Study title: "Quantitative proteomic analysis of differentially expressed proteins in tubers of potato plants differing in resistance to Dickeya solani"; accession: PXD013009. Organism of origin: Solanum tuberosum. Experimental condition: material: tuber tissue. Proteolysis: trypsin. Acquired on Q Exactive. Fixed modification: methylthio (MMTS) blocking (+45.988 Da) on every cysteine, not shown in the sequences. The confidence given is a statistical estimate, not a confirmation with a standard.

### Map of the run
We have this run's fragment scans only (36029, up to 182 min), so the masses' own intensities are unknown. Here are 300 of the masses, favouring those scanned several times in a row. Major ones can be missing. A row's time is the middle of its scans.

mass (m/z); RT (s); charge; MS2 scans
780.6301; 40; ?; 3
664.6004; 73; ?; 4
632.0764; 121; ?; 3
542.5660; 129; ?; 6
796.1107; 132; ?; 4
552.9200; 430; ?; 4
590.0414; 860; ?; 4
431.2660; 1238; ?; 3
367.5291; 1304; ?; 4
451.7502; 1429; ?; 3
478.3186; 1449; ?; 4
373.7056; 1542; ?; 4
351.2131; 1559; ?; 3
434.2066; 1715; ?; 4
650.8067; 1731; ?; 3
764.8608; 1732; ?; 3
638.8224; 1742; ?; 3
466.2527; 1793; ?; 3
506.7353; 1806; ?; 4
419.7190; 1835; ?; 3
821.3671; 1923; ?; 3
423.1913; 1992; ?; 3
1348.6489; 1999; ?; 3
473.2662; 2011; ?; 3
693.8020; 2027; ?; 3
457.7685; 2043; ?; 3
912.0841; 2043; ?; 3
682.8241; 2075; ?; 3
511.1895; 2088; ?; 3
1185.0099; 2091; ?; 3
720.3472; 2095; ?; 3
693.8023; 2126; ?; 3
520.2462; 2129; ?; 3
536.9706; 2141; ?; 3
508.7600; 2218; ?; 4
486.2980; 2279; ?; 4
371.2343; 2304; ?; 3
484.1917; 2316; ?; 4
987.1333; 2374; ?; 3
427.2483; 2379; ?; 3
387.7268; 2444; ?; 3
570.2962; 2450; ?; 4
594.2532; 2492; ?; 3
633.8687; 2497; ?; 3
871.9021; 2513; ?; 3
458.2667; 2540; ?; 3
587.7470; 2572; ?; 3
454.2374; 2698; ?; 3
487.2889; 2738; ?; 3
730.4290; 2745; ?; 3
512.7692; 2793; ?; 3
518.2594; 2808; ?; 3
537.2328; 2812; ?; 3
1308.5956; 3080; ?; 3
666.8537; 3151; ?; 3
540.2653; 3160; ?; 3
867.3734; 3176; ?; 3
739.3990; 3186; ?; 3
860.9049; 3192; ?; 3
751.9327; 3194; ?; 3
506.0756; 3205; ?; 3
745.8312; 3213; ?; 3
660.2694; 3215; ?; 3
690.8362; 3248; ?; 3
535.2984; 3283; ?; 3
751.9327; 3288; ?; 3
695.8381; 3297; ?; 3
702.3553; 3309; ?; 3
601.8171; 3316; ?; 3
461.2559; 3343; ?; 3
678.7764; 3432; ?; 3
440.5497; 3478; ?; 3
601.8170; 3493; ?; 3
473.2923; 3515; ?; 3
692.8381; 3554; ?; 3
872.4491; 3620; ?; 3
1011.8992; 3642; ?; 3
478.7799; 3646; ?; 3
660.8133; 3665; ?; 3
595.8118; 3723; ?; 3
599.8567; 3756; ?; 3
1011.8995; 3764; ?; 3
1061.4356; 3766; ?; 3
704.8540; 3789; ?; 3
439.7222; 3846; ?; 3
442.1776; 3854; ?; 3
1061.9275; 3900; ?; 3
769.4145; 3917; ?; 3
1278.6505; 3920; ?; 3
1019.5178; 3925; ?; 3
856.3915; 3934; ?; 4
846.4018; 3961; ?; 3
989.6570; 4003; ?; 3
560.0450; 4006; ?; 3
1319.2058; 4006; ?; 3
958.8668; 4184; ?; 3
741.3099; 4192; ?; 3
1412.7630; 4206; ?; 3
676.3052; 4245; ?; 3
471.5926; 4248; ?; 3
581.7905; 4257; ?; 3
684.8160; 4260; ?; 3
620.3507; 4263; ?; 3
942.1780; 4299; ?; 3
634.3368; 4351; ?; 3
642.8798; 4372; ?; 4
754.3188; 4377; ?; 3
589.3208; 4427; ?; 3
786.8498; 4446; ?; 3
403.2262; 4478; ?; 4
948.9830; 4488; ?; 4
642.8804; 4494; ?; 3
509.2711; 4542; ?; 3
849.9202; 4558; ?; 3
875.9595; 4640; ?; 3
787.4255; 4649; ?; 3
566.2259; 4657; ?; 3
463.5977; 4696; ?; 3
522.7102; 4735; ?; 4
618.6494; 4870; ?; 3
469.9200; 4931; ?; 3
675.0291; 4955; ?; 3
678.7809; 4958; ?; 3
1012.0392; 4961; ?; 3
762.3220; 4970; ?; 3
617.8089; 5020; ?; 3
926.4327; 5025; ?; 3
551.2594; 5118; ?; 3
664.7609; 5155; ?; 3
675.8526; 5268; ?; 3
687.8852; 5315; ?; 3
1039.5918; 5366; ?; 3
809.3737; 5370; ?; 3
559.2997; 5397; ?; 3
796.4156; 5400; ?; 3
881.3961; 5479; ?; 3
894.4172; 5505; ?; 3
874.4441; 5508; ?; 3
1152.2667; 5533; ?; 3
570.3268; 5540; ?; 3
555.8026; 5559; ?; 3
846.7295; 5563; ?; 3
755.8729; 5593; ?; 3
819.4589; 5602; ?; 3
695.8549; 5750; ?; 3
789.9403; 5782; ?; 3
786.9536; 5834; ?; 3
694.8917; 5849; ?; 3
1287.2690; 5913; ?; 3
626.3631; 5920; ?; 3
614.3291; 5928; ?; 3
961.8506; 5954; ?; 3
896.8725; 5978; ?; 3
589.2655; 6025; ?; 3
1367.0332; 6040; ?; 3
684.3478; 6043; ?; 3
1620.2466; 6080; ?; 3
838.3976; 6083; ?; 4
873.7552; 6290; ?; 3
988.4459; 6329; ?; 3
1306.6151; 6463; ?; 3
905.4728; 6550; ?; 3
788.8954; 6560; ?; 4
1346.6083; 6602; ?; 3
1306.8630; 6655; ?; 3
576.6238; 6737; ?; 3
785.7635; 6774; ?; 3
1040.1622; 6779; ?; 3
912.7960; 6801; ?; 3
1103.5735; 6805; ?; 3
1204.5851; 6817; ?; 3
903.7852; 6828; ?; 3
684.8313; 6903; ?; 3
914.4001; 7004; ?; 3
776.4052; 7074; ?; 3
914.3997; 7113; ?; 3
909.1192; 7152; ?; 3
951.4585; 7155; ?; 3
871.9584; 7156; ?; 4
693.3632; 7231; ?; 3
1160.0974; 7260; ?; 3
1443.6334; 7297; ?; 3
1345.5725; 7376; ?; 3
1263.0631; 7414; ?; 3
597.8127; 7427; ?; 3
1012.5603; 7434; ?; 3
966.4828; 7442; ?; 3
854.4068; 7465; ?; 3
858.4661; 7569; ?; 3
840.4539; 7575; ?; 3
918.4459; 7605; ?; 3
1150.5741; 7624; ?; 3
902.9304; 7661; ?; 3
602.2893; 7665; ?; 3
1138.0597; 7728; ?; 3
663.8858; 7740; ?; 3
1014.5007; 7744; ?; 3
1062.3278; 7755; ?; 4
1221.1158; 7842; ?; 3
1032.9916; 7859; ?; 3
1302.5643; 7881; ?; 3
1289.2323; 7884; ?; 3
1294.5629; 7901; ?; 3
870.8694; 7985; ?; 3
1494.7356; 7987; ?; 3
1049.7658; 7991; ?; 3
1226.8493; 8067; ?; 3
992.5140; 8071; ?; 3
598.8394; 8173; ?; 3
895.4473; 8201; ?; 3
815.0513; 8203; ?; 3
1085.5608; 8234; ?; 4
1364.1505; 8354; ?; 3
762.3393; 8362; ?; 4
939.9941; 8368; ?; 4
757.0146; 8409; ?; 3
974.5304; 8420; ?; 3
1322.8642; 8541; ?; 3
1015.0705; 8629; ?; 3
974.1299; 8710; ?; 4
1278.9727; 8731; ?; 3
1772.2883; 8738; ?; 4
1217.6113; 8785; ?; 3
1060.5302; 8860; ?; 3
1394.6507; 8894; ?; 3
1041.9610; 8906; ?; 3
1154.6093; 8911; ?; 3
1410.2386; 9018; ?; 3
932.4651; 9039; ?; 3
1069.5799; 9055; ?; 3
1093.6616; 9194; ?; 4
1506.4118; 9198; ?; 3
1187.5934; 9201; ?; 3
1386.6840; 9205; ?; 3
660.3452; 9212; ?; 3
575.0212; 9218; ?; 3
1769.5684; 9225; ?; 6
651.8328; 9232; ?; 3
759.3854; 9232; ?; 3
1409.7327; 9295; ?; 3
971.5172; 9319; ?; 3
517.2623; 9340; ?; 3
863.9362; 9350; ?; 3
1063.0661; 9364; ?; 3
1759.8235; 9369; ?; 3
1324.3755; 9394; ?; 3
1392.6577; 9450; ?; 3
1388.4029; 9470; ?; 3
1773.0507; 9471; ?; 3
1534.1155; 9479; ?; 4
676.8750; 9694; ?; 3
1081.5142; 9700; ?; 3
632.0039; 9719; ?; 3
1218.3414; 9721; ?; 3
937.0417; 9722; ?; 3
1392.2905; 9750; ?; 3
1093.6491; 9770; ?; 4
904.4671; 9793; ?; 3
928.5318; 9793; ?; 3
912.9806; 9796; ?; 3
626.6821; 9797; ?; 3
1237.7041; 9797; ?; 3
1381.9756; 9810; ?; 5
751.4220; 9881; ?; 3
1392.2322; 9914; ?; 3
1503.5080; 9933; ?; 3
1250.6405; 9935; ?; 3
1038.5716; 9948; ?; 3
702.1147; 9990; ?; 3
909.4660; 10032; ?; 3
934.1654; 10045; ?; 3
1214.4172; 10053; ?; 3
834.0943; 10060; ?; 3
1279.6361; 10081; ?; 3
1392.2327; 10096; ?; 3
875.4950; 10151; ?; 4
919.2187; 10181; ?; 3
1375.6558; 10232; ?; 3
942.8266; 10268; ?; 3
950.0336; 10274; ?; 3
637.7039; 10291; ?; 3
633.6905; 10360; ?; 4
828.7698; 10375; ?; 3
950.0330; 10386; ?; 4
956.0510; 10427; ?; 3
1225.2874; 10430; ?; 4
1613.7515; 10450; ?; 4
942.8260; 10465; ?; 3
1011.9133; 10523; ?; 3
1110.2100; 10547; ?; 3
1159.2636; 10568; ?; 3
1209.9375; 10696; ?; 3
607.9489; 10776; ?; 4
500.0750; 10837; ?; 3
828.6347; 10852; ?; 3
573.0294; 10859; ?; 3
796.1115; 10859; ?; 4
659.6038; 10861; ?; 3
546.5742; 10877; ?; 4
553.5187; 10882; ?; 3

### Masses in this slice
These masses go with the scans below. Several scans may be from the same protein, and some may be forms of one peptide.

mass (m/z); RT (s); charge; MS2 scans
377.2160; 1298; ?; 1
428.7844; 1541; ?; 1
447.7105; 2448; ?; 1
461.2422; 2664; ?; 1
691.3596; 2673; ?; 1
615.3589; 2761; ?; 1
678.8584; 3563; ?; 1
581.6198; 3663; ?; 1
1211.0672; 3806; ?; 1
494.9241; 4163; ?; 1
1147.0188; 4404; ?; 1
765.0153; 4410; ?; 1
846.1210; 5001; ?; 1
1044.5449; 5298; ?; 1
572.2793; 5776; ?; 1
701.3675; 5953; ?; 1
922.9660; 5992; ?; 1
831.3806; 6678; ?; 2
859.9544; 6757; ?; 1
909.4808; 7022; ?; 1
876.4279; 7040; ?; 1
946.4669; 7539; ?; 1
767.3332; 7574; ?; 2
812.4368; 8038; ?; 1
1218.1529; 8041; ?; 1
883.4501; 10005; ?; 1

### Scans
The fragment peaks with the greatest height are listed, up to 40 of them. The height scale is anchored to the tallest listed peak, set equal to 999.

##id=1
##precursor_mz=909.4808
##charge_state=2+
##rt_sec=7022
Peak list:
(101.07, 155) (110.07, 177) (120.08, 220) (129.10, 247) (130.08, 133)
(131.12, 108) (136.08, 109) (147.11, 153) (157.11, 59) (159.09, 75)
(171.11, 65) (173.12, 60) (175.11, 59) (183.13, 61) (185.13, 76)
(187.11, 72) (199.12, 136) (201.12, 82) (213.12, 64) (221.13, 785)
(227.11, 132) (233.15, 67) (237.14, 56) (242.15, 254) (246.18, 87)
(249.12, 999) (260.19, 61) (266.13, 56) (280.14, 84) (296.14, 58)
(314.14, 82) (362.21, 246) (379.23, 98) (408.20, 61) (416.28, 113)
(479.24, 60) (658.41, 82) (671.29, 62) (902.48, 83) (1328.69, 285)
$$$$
Labelled peaks: y(6) = 658.41 | y(8) = 902.48 | y(12) = 1328.69 | b(2) = 249.12 | b(3) = 362.21 | y(1)-H2O = 129.10 | a(2) = 221.13 | internal LQ = 242.15 | internal PESIED = 671.29 | Imm-F = 120.08
Peptide: TFLQPESIEDLEGIVK (confidence 0.90)

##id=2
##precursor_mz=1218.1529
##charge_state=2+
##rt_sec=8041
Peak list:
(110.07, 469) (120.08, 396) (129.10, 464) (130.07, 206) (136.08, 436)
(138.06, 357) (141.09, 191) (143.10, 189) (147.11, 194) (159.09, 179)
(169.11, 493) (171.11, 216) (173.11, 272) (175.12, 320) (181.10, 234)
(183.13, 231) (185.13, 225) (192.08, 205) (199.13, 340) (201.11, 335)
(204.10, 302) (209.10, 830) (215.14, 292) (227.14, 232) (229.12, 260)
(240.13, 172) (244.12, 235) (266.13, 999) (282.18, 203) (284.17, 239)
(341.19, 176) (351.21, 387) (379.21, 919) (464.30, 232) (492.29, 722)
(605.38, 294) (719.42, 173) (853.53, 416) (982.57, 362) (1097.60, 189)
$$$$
Labelled peaks: y(1) = 175.12 | y(7) = 853.53 | y(8) = 982.57 | y(9) = 1097.60 | b(2) = 209.10 | b(3) = 266.13 | b(4) = 379.21 | b(5) = 492.29 | b(6) = 605.38 | b(7) = 719.42 | a(5) = 464.30 | Imm-H = 110.07 | Imm-F = 120.08
Peptide: AHGLILNTFEELDEPILNQLR (confidence 0.99)

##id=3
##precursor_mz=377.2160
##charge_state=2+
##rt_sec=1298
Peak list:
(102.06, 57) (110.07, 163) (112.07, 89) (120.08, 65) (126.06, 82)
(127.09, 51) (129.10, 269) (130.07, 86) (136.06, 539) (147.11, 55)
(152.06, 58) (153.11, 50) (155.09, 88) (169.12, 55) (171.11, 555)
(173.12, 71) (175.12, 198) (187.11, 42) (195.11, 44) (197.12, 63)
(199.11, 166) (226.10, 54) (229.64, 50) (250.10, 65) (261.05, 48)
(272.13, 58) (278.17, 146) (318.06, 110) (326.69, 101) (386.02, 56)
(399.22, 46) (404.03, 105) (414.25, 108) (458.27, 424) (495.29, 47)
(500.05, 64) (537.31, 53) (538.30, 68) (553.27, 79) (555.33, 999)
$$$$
Labelled peaks: y(1) = 175.12 | y(4) = 458.27 | y(4)^2 = 229.64 | y(5) = 555.33 | y(5)^2 = 278.17 | y(6)^2 = 326.69 | b(2) = 199.11 | y(5)-H2O = 537.31 | y(5)-NH3 = 538.30 | a(2) = 171.11 | internal PP = 195.11
Peptide: TPPPVSR (confidence 0.95)

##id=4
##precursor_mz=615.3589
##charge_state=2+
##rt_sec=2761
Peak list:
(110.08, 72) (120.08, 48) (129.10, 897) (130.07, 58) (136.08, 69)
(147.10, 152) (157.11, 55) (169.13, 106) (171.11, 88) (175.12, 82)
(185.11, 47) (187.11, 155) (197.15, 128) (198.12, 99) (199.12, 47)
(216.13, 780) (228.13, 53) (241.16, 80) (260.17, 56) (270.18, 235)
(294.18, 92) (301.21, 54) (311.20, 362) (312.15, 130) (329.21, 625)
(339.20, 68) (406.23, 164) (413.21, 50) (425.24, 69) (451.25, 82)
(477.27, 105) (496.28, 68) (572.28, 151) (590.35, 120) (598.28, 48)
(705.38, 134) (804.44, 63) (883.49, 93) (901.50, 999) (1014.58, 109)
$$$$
Labelled peaks: y(4) = 406.23 | y(5) = 477.27 | y(6) = 590.35 | y(7) = 705.38 | y(8) = 804.44 | y(9) = 901.50 | y(9)^2 = 451.25 | y(10) = 1014.58 | b(2) = 216.13 | b(3) = 329.21 | y(1)-H2O = 129.10 | y(9)-H2O = 883.49 | b(2)-H2O = 198.12 | internal IPVD = 425.24 | internal PVDLA = 496.28
Peptide: SKIPVDLATGTK (confidence 0.99)

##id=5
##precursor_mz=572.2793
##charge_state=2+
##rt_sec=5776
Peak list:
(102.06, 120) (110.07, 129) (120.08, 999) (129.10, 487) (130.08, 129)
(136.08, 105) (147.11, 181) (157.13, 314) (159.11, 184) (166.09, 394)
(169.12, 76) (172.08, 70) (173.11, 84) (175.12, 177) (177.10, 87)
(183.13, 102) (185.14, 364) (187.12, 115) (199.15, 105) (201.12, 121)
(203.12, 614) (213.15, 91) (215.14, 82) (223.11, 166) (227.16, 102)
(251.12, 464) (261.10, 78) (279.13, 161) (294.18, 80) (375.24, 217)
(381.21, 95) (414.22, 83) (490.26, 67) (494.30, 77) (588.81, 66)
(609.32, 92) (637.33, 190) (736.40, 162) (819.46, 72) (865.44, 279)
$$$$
Labelled peaks: y(1) = 175.12 | y(3) = 375.24 | y(4) = 490.26 | y(5) = 637.33 | y(6) = 736.40 | y(7) = 865.44 | a(2) = 251.12 | Imm-F = 120.08
Peptide: FMEVFDSLR (confidence 0.99)

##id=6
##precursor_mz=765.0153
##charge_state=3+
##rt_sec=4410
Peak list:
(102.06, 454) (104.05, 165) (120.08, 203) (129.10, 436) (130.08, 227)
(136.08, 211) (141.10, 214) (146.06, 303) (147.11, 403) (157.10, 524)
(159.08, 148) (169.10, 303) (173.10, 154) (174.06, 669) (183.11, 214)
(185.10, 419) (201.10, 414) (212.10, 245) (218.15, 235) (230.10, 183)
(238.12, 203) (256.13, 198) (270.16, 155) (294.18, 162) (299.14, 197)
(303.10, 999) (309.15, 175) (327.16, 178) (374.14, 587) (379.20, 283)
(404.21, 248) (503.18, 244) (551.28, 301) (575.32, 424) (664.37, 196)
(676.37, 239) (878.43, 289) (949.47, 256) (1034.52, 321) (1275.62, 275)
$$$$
Labelled peaks: y(1) = 147.11 | y(3) = 379.20 | y(5) = 575.32 | y(6) = 676.37 | y(8) = 878.43 | y(9) = 949.47 | y(13) = 1275.62 | b(1) = 174.06 | b(2) = 303.10 | b(3) = 374.14 | b(4) = 503.18 | y(1)-H2O = 129.10 | a(1) = 146.06 | internal PAS-H2O = 238.12 | internal PAS = 256.13 | Imm-E = 102.06 | Imm-M = 104.05
Peptide: [+42.0106]-MEAETSAANAPASAASDTPVTMK (confidence 0.99)

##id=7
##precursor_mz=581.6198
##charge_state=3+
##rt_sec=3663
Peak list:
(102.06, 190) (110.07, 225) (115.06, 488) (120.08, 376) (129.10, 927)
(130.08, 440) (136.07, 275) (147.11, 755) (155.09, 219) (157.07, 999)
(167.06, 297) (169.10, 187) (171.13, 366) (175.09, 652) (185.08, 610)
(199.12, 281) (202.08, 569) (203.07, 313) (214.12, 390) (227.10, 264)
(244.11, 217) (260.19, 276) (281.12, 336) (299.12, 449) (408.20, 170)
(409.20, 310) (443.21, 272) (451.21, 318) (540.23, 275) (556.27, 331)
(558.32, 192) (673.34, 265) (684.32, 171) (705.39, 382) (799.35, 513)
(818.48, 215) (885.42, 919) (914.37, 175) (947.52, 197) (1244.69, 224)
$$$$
Labelled peaks: y(4) = 558.32 | y(5) = 673.34 | y(7) = 885.42 | y(7)^2 = 443.21 | b(2) = 214.12 | Imm-H = 110.07 | Imm-F = 120.08
Peptide: VNATSGAASVPDDVFHR (confidence 0.80); alternatively something else (confidence 0.20)
Likely interfering peptide: SNPSNPSIELGPEFKK, 3+, precursor 581.97. Ions: b(2) = 202.08 | y(6) = 705.39 | y(7) = 818.48 | y(8) = 947.52 | y(11) = 1244.69

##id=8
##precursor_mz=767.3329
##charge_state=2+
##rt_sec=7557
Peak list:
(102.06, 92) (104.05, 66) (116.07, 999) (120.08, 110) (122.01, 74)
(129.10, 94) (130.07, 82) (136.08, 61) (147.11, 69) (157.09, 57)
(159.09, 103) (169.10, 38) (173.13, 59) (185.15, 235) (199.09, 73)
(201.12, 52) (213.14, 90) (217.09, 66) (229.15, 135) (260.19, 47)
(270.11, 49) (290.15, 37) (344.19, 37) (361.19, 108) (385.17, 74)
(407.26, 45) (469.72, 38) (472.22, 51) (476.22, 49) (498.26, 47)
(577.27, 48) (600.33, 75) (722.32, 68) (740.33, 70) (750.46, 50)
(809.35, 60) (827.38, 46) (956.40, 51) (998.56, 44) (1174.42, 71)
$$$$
Labelled peaks: y(1) = 116.07 | y(2) = 229.15 | b(5) = 476.22 | b(7) = 740.33 | b(9) = 956.40 | b(7)-H2O = 722.32 | b(8)-H2O = 809.35 | b(11)-H2O = 1174.42 | internal SL = 201.12 | Imm-E = 102.06 | Imm-F = 120.08 | Imm-Y = 136.08
Peptide: SPSGFTYSECSLLP (confidence 0.90)

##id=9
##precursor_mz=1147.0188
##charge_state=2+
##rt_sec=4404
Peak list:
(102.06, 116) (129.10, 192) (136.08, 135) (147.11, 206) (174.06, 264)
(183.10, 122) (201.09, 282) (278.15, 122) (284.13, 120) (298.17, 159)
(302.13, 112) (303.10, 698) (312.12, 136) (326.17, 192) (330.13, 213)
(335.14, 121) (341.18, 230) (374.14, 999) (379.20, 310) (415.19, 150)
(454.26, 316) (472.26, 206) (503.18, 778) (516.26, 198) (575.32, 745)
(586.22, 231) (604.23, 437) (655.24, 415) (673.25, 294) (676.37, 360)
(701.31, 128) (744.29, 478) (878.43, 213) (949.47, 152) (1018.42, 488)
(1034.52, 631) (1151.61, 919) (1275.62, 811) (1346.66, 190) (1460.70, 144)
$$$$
The same neutral mass as scan 6, in a different charge state and at about the same time. The peaks in common include scan 6's b(4), y(1), y(3), y(5), y(6), y(8), y(9) and y(13).
Labelled peaks: y(1) = 147.11 | y(2) = 278.15 | y(3) = 379.20 | y(5) = 575.32 | y(6) = 676.37 | y(8) = 878.43 | y(9) = 949.47 | y(13) = 1275.62 | y(14) = 1346.66 | y(15) = 1460.70 | b(1) = 174.06 | b(2) = 303.10 | b(3) = 374.14 | b(4) = 503.18 | b(5) = 604.23 | b(10) = 1018.42 | y(1)-H2O = 129.10 | b(5)-H2O = 586.22 | b(6)-H2O = 673.25 | b(7)-H2O = 744.29 | internal TPV = 298.17 | internal AET = 302.13 | internal EAE = 330.13 | Imm-E = 102.06
Peptide: [+42.0106]-MEAETSAANAPASAASDTPVTMK (confidence 0.99)

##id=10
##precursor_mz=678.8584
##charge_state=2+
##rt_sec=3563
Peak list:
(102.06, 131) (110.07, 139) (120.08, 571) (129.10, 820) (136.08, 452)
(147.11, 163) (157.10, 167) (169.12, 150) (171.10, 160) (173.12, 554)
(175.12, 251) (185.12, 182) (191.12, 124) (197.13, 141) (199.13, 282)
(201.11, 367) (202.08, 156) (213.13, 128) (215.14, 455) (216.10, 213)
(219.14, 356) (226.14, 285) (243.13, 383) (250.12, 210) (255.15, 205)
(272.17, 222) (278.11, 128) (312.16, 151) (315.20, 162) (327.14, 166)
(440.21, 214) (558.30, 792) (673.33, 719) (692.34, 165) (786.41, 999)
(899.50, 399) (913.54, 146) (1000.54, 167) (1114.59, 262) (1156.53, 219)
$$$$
Labelled peaks: y(1) = 175.12 | y(2) = 272.17 | y(6) = 558.30 | y(7) = 673.33 | y(8) = 786.41 | y(9) = 899.50 | y(10) = 1000.54 | y(11) = 1114.59 | b(2) = 243.13 | y(2)-NH3 = 255.15 | a(2) = 215.14 | internal NT = 216.10 | Imm-E = 102.06
Peptide: LENTLLDGSAAPR (confidence 0.99)

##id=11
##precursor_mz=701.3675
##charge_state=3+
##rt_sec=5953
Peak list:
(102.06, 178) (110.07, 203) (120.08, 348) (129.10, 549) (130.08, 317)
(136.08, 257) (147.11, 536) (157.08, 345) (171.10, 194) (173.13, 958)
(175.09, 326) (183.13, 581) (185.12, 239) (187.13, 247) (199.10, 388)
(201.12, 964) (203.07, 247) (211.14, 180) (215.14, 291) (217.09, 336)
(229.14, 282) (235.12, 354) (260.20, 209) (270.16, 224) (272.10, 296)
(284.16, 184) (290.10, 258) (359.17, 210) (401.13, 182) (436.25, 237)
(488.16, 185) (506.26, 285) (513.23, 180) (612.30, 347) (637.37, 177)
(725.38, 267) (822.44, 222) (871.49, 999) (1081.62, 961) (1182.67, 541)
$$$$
Labelled peaks: y(2) = 260.20 | y(5) = 637.37 | y(7) = 871.49 | y(7)^2 = 436.25 | y(9) = 1081.62 | y(10) = 1182.67 | b(2) = 201.12 | a(2) = 173.13 | internal SSD = 290.10 | internal PHMF = 513.23 | internal PHMFV = 612.30 | internal PHMFVI = 725.38 | Imm-E = 102.06 | Imm-H = 110.07 | Imm-F = 120.08
Peptide: ISSDSESTITPLPHMFVIK (confidence 0.90)

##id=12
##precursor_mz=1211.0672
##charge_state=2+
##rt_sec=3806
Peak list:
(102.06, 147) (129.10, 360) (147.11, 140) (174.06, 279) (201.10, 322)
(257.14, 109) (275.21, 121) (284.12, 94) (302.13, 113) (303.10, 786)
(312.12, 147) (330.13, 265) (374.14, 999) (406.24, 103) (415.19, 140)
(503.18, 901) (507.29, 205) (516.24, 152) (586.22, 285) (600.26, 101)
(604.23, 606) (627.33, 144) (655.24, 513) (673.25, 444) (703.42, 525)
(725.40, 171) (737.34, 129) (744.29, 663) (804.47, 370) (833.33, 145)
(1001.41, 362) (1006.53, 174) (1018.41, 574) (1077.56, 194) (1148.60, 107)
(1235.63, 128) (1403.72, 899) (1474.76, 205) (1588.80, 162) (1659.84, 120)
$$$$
Compared with scan 6, this peptide measures about 128.10 Da heavier. The peaks in common include that scan's b(1), b(2), b(3) and b(4). Shifted by that mass: that scan's y(1) to 275.21 (y(2) here), y(3) to 507.29 (y(4) here), y(5) to 703.42 (y(6) here), y(6) to 804.47 (y(7) here), y(8) to 1006.53 (y(9) here).
Labelled peaks: y(2) = 275.21 | y(4) = 507.29 | y(6) = 703.42 | y(7) = 804.47 | y(9) = 1006.53 | y(10) = 1077.56 | y(11) = 1148.60 | y(12) = 1235.63 | y(14) = 1403.72 | y(15) = 1474.76 | y(16) = 1588.80 | y(17) = 1659.84 | b(1) = 174.06 | b(2) = 303.10 | b(3) = 374.14 | b(4) = 503.18 | b(5) = 604.23 | b(8) = 833.33 | b(10) = 1018.41 | y(1)-H2O = 129.10 | b(5)-H2O = 586.22 | b(6)-H2O = 673.25 | b(7)-H2O = 744.29 | internal AET-H2O = 284.12 | internal AET = 302.13 | internal EAE-H2O = 312.12 | internal EAE = 330.13 | Imm-E = 102.06
Peptide: [+42.0106]-MEAETSAANAPASAASDTPVTMKK (confidence 0.99)

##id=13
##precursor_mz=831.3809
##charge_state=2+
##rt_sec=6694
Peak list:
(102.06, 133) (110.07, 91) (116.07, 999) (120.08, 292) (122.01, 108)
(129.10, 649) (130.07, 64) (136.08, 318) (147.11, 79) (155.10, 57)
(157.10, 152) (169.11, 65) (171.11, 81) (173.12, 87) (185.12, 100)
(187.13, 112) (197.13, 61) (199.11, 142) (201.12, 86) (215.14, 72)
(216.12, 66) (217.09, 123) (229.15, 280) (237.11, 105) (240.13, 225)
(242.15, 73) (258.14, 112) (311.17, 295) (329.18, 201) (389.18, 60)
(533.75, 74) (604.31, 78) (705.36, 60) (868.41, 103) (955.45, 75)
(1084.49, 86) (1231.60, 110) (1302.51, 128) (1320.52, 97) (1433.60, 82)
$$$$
Relative to scan 8, this peptide measures about 128.10 Da heavier. Recurring here: that scan's y(1) and y(2). Moved by the same mass: scan 8's b(5) to 604.31 (b(6) here), b(7) to 868.41 (b(8) here), b(9) to 1084.49 (b(10) here).
Labelled peaks: y(1) = 116.07 | y(2) = 229.15 | b(6) = 604.31 | b(7) = 705.36 | b(8) = 868.41 | b(9) = 955.45 | b(10) = 1084.49 | b(12) = 1320.52 | b(13) = 1433.60 | b(2)-NH3 = 199.11 | b(10)-H2O^2 = 533.75 | b(12)-H2O = 1302.51 | internal SL = 201.12 | internal PSGF = 389.18 | Imm-F = 120.08 | Imm-Y = 136.08
Peptide: KSPSGFTYSECSLLP (confidence 0.99)

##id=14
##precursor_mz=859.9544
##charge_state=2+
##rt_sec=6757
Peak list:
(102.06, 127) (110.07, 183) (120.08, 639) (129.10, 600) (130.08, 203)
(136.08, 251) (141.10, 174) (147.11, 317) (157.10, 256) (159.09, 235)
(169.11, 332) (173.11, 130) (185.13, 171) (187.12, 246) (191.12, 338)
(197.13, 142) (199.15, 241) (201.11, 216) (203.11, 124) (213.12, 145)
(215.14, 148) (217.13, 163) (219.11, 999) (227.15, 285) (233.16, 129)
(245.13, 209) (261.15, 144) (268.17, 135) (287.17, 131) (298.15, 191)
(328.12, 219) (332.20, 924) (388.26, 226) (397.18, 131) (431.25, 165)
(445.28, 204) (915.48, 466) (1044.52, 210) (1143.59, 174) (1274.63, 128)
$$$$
Labelled peaks: y(1) = 147.11 | y(4) = 388.26 | y(9) = 915.48 | y(10) = 1044.52 | y(11) = 1143.59 | y(12) = 1274.63 | b(2) = 219.11 | b(3) = 332.20 | b(4) = 445.28 | y(1)-H2O = 129.10 | a(2) = 191.12 | internal IA = 185.13 | internal LM = 245.13 | Imm-F = 120.08
Peptide: AFLLMVEPDDSIAAVK (confidence 0.99)

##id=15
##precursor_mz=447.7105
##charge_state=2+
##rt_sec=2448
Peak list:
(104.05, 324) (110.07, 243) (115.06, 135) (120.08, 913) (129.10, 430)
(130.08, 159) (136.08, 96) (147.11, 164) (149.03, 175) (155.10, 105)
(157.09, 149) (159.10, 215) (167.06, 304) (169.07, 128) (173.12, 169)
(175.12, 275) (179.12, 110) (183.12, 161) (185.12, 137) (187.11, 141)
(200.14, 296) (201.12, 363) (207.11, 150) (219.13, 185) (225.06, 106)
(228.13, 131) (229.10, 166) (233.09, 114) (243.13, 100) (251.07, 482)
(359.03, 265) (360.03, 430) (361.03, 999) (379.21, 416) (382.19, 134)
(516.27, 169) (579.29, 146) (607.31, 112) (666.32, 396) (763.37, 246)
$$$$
Labelled peaks: y(1) = 175.12 | y(3) = 379.21 | y(5) = 579.29 | y(6) = 666.32 | y(7) = 763.37 | y(7)^2 = 382.19 | Imm-M = 104.05 | Imm-F = 120.08
Peptide: MPSAEFGR (confidence 0.98)

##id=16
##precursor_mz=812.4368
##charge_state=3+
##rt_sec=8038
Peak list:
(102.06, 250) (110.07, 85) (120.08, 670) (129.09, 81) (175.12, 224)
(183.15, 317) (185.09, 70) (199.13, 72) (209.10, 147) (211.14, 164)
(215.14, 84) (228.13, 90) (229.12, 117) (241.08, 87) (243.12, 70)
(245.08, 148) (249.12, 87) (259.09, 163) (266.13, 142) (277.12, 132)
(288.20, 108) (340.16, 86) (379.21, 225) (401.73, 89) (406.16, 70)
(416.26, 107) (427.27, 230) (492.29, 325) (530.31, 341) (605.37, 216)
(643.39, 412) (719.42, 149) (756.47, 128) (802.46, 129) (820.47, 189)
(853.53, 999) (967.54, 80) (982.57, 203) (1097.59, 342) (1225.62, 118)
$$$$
The same neutral mass as scan 2, at another charge and at about the same time. The peaks in common include that scan's b(4), b(5), b(6), b(7), y(1), y(7), y(8) and y(9).
Labelled peaks: y(1) = 175.12 | y(2) = 288.20 | y(3) = 416.26 | y(4) = 530.31 | y(5) = 643.39 | y(6) = 756.47 | y(7) = 853.53 | y(7)^2 = 427.27 | y(8) = 982.57 | y(9) = 1097.59 | b(2) = 209.10 | b(3) = 266.13 | b(4) = 379.21 | b(5) = 492.29 | b(6) = 605.37 | b(7) = 719.42 | b(8) = 820.47 | b(9) = 967.54 | b(11) = 1225.62 | b(8)-H2O = 802.46 | b(8)-H2O^2 = 401.73 | internal LN = 228.13 | internal LD = 229.12 | internal EE-H2O = 241.08 | internal TF = 249.12 | internal EE = 259.09 | internal FE = 277.12 | internal FEE = 406.16 | Imm-E = 102.06 | Imm-H = 110.07 | Imm-F = 120.08
Peptide: AHGLILNTFEELDEPILNQLR (confidence 0.99)

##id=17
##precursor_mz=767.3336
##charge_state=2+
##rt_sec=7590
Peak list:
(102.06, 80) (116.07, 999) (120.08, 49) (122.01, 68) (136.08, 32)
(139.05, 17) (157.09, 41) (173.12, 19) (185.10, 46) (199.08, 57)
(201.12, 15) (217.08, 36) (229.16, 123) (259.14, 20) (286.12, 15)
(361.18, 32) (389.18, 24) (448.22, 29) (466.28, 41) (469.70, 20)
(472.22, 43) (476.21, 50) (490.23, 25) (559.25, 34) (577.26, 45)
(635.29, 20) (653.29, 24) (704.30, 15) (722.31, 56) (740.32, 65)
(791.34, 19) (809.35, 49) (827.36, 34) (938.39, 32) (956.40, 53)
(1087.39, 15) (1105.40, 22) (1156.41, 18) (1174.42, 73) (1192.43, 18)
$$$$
Same precursor as scan 8. Recurring here: scan 8's b(5), b(7), b(9), y(1) and y(2).
Labelled peaks: y(1) = 116.07 | y(2) = 229.16 | b(5) = 476.21 | b(6) = 577.26 | b(7) = 740.32 | b(8) = 827.36 | b(9) = 956.40 | b(10) = 1105.40 | b(11) = 1192.43 | b(6)-H2O = 559.25 | b(7)-H2O = 722.31 | b(8)-H2O = 809.35 | b(9)-H2O = 938.39 | b(10)-H2O = 1087.39 | b(11)-H2O = 1174.42 | a(5) = 448.22 | internal SE = 217.08 | internal PSGF = 389.18 | internal PSGFT = 490.23 | internal PSGFTY = 653.29 | Imm-E = 102.06 | Imm-F = 120.08 | Imm-Y = 136.08
Peptide: SPSGFTYSECSLLP (confidence 0.99)

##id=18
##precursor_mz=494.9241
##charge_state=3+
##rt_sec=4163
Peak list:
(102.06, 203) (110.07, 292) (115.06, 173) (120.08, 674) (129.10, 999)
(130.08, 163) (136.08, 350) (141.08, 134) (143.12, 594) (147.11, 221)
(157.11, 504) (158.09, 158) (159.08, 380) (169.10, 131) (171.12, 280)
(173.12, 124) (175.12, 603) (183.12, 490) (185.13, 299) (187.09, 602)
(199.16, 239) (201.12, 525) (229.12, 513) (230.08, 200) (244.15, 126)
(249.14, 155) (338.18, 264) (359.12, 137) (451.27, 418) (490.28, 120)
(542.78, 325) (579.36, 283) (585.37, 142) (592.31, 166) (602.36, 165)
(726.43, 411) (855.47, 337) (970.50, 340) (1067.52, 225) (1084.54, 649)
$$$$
Labelled peaks: y(1) = 175.12 | y(2) = 338.18 | y(3) = 451.27 | y(4) = 579.36 | y(5) = 726.43 | y(6) = 855.47 | y(7) = 970.50 | y(8) = 1084.54 | y(8)^2 = 542.78 | y(9)^2 = 592.31 | b(2) = 229.12 | y(8)-NH3 = 1067.52 | a(2) = 201.12 | internal ND = 230.08 | internal NDE = 359.12 | Imm-F = 120.08 | Imm-Y = 136.08
Peptide: LDAVNDEFKLYR (confidence 0.99)

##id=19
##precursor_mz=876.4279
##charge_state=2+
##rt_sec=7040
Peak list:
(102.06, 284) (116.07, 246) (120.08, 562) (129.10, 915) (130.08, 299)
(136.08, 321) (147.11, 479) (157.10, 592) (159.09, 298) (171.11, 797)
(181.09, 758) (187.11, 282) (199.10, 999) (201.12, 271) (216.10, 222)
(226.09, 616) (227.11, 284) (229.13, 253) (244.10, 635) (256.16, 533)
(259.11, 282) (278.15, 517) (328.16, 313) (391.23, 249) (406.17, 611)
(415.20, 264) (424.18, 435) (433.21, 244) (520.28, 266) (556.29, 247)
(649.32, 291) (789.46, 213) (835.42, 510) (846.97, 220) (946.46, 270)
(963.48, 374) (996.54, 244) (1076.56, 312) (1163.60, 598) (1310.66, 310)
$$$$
Labelled peaks: y(1) = 147.11 | y(4) = 520.28 | y(5) = 649.32 | y(7) = 835.42 | y(8) = 963.48 | y(9) = 1076.56 | y(10) = 1163.60 | y(11) = 1310.66 | y(1)-H2O = 129.10 | y(8)-NH3 = 946.46 | b(4)-H2O = 424.18 | a(1) = 102.06 | Imm-F = 120.08
Peptide: ENPTFSLQSVEEIMK (confidence 0.99)

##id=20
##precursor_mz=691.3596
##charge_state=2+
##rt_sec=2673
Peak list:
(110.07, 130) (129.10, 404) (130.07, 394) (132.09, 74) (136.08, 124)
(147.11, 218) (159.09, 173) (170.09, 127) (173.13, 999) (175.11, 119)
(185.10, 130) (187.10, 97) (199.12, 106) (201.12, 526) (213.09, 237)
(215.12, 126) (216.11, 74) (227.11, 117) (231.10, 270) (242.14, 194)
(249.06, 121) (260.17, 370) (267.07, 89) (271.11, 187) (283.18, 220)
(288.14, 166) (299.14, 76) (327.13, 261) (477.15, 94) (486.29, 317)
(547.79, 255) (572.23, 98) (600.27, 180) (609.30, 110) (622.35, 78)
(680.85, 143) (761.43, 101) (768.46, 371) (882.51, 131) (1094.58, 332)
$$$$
Labelled peaks: y(4) = 486.29 | y(7) = 768.46 | y(8) = 882.51 | y(10) = 1094.58 | b(11)-H2O^2 = 609.30 | internal PGK = 283.18 | internal PDN = 327.13 | Imm-W = 159.09
Peptide: WTPDNPGKPELK (confidence 0.90)

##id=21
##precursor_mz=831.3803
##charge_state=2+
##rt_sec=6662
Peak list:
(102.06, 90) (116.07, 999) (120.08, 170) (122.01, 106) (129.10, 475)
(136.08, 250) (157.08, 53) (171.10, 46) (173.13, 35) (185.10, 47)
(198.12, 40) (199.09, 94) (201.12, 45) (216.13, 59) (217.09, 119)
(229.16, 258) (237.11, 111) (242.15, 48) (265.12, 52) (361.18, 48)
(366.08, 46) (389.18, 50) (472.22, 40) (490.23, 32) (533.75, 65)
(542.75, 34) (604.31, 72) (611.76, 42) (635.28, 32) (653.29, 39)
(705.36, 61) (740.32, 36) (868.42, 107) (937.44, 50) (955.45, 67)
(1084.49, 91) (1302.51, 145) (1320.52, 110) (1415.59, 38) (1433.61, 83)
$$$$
The same precursor as scan 13. Recurring here: scan 13's b(7), b(8), b(9), b(10), b(12), b(13), y(1) and y(2).
Labelled peaks: y(1) = 116.07 | y(2) = 229.16 | b(2) = 216.13 | b(6) = 604.31 | b(7) = 705.36 | b(8) = 868.42 | b(9) = 955.45 | b(10) = 1084.49 | b(10)^2 = 542.75 | b(12) = 1320.52 | b(13) = 1433.61 | b(2)-H2O = 198.12 | b(9)-H2O = 937.44 | b(10)-H2O^2 = 533.75 | b(12)-H2O = 1302.51 | b(13)-H2O = 1415.59 | internal SL-CO = 173.13 | internal SL = 201.12 | internal TY = 265.12 | internal PSGF = 389.18 | internal PSGFT = 490.23 | internal PSGFTY = 653.29 | Imm-E = 102.06 | Imm-F = 120.08 | Imm-Y = 136.08
Peptide: KSPSGFTYSECSLLP (confidence 0.99)

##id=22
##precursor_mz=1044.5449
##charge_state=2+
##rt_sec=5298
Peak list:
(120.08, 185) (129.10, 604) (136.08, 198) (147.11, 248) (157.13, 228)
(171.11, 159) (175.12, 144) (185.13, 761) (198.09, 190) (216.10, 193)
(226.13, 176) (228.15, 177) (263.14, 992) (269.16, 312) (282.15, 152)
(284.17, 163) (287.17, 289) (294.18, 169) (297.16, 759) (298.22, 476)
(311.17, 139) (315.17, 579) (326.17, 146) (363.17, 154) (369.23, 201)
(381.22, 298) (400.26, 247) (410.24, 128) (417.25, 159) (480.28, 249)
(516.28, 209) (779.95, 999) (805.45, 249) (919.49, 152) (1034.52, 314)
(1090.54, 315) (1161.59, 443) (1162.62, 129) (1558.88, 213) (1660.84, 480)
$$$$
Labelled peaks: y(1) = 175.12 | y(3) = 417.25 | y(10) = 1090.54 | y(11) = 1161.59 | y(16) = 1660.84 | b(3) = 216.10 | b(4) = 315.17 | b(5)-H2O = 410.24 | a(4) = 287.17
Peptide: AGSVIPTTSLAGSEVSVDEIR (confidence 0.90)

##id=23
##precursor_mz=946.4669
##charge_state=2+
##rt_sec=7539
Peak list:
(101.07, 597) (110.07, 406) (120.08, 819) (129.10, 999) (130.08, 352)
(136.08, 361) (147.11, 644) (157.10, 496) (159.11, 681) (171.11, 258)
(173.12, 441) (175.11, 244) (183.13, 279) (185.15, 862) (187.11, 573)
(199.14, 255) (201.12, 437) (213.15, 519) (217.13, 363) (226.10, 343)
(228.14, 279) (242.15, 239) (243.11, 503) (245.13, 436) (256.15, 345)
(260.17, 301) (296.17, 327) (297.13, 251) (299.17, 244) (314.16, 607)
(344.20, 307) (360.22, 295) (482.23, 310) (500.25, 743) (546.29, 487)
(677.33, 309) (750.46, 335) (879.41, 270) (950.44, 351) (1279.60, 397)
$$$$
Labelled peaks: y(1) = 147.11 | y(3) = 360.22 | y(5) = 546.29 | y(6) = 677.33 | y(8) = 879.41 | y(9) = 950.44 | y(12) = 1279.60 | b(2) = 187.11 | b(5) = 500.25 | y(1)-H2O = 129.10 | b(5)-H2O = 482.23 | internal VAA = 242.15
Peptide: SVQNAITEVAAMMGENVK (confidence 0.99)

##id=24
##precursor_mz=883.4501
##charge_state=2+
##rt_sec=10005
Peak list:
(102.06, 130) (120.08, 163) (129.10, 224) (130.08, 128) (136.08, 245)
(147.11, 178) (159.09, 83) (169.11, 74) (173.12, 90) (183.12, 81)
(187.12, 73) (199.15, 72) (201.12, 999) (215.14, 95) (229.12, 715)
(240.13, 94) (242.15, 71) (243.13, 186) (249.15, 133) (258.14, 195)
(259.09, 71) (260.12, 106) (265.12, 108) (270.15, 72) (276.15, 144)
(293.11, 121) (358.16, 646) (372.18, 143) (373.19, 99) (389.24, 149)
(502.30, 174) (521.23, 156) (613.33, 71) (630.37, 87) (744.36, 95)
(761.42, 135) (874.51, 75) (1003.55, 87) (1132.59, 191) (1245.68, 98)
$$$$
Labelled peaks: y(1) = 147.11 | y(2) = 276.15 | y(3) = 389.24 | y(6) = 761.42 | y(7) = 874.51 | y(8) = 1003.55 | y(9) = 1132.59 | y(10) = 1245.68 | b(2) = 229.12 | b(3) = 358.16 | b(4) = 521.23 | a(2) = 201.12 | internal LE-CO = 215.14 | internal QL = 242.15 | internal LE = 243.13 | internal EE = 259.09 | internal EY-CO = 265.12 | internal EY = 293.11 | internal LMQ = 373.19 | Imm-E = 102.06 | Imm-Y = 136.08
Peptide: DLEYIEELMQLIEK (confidence 0.99)

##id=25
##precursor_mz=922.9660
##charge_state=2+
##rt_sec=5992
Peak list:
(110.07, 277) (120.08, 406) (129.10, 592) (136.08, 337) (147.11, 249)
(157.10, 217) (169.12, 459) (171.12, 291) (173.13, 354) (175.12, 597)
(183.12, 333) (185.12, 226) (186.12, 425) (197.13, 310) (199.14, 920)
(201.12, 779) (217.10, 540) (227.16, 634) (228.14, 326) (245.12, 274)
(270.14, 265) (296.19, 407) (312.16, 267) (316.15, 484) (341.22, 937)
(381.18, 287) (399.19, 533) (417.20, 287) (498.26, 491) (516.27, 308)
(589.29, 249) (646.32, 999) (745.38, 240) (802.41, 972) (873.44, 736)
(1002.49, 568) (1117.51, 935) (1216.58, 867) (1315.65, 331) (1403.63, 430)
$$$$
Labelled peaks: y(1) = 175.12 | y(5) = 589.29 | y(6) = 646.32 | y(7) = 745.38 | y(8) = 802.41 | y(9) = 873.44 | y(10) = 1002.49 | y(11) = 1117.51 | y(12) = 1216.58 | y(13) = 1315.65 | b(2) = 201.12
Peptide: ISLSEVVDEAGVGGEVER (confidence 0.99)

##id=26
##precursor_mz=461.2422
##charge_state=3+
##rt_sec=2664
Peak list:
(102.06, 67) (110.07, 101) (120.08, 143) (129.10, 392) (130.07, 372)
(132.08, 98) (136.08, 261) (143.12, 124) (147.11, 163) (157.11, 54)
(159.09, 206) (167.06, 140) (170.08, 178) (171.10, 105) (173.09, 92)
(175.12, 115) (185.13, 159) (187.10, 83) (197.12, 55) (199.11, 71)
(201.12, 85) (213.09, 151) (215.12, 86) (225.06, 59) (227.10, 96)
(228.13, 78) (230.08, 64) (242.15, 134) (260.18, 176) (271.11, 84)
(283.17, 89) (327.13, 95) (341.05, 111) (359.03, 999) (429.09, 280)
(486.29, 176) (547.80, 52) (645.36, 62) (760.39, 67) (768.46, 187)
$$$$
Labelled peaks: y(1) = 147.11 | y(4) = 486.29 | y(7) = 768.46 | y(10)^2 = 547.80 | Imm-W = 159.09
Peptide: WTPDNPGKPELK (confidence 0.80); alternatively something else (confidence 0.20)

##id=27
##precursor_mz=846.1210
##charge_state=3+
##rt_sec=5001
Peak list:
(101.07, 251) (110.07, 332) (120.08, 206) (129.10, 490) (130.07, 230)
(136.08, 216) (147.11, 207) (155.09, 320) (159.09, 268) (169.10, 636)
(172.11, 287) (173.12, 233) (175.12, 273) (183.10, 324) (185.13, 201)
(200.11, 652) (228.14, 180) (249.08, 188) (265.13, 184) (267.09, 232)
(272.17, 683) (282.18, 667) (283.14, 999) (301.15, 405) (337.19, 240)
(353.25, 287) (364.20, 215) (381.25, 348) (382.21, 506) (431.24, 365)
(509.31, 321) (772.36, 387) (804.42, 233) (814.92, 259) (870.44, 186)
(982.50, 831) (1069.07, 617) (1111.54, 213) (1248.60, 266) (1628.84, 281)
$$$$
Labelled peaks: y(3) = 431.24 | y(6) = 772.36 | y(8) = 982.50 | y(9) = 1111.54 | y(10) = 1248.60 | y(14) = 1628.84 | y(14)^2 = 814.92 | y(19)^2 = 1069.07 | b(2) = 200.11 | b(3) = 301.15 | y(15)-NH3^2 = 870.44 | a(2) = 172.11 | internal VQ = 228.14 | internal PAL = 282.18 | internal VPAL = 381.25 | internal PALVQ = 509.31 | Imm-H = 110.07
Peptide: QATVPALVQPAIVHEPIPEDQQR (confidence 0.90)

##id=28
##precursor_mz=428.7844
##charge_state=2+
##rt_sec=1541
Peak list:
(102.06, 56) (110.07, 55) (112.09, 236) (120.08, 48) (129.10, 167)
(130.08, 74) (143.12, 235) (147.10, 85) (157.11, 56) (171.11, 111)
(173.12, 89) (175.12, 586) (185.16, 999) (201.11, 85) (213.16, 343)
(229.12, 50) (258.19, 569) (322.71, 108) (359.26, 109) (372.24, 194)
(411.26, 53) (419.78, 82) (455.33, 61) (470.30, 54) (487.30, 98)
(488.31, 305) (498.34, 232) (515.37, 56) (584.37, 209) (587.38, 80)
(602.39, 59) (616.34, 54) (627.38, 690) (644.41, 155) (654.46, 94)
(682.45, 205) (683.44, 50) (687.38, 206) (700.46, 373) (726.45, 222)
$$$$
Labelled peaks: nothing assigned
Peptide: unidentified

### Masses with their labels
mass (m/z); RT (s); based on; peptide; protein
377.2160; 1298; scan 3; TPPPVSR; non-specific serine/threonine protein kinase (A0ABQ7WRQ4)
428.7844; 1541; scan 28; not assigned; -
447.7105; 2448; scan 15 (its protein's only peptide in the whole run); MPSAEFGR; DNA sliding clamp PCNA (M1CZM1) (rests on one peptide)
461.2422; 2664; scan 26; WTPDNPGKPELK (uncertain); Succinate dehydrogenase [ubiquinone] iron-sulfur subunit, mitochondrial (M1AY79), if the peptide is right
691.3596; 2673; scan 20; WTPDNPGKPELK; Succinate dehydrogenase [ubiquinone] iron-sulfur subunit, mitochondrial (M1AY79)
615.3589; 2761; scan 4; SKIPVDLATGTK; Uncharacterized protein (A0ABQ7UTW3)
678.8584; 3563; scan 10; LENTLLDGSAAPR; non-specific serine/threonine protein kinase (A0ABQ7WRQ4)
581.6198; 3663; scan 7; VNATSGAASVPDDVFHR (uncertain); Protein SSUH2 homolog (A0ABQ7TR91), if the peptide is right
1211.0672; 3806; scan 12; [+42.0106]-MEAETSAANAPASAASDTPVTMKK; UspA domain-containing protein (A0ABQ7WLJ6)
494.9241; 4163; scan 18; LDAVNDEFKLYR; Succinate dehydrogenase [ubiquinone] iron-sulfur subunit, mitochondrial (M1AY79)
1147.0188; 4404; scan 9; [+42.0106]-MEAETSAANAPASAASDTPVTMK; UspA domain-containing protein (A0ABQ7WLJ6)
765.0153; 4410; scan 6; [+42.0106]-MEAETSAANAPASAASDTPVTMK; UspA domain-containing protein (A0ABQ7WLJ6)
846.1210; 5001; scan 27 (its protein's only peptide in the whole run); QATVPALVQPAIVHEPIPEDQQR; Uncharacterized protein (M1D797) (rests on one peptide)
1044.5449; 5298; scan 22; AGSVIPTTSLAGSEVSVDEIR; Protein SSUH2 homolog (A0ABQ7TR91)
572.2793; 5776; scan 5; FMEVFDSLR; Uncharacterized protein (A0ABQ7UTW3)
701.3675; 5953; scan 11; ISSDSESTITPLPHMFVIK; Succinate dehydrogenase [ubiquinone] iron-sulfur subunit, mitochondrial (M1AY79)
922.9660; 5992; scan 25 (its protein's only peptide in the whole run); ISLSEVVDEAGVGGEVER; C2 domain-containing protein (A0ABQ7UGL2) (rests on one peptide)
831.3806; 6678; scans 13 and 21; KSPSGFTYSECSLLP; PFT6
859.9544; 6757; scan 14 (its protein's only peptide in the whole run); AFLLMVEPDDSIAAVK; Ubiquitin (M1BYY2) (rests on one peptide)
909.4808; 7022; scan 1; TFLQPESIEDLEGIVK; GLDH
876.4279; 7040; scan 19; ENPTFSLQSVEEIMK; non-specific serine/threonine protein kinase (A0ABQ7WRQ4)
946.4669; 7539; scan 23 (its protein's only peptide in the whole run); SVQNAITEVAAMMGENVK; EFTS (rests on one peptide)
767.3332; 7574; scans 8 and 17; SPSGFTYSECSLLP; PFT6
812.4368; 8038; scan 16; AHGLILNTFEELDEPILNQLR; Uncharacterized protein (A0ABQ7UTW3)
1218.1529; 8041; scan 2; AHGLILNTFEELDEPILNQLR; Uncharacterized protein (A0ABQ7UTW3)
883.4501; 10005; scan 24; DLEYIEELMQLIEK; GLDH

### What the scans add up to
- Scans 1 and 24: 2 peptides of L-galactono-1,4-lactone dehydrogenase (GLDH, E3UU42). These scans cover residues 107-122 and 443-456 of its 590 residues.
- Scans 2, 4, 5 and 16: 3 peptides of Uncharacterized protein (KY290_025551, A0ABQ7UTW3). These scans cover residues 87-95, 225-245 and 340-351 of its 482 residues.
- Scans 3, 10 and 19: 3 peptides of non-specific serine/threonine protein kinase (KY290_002843, A0ABQ7WRQ4). These scans cover residues 126-138, 280-294 and 301-307 of its 360 residues.
- Scans 6, 9 and 12: 2 peptides of UspA domain-containing protein (KY290_001198, A0ABQ7WLJ6). These scans cover residues 1-24 of its 179 residues.
- Scans 8, 13, 17 and 21: 2 peptides of Metallocarboxypeptidase inhibitor (PFT6, O24639). These scans cover residues 82-96 of its 96 residues.
- Scans 11, 18 and 20: 3 peptides of Succinate dehydrogenase [ubiquinone] iron-sulfur subunit, mitochondrial (LOC102589264, M1AY79). These scans cover residues 51-62, 120-138 and 232-243 of its 274 residues. Scan 26 may belong here too.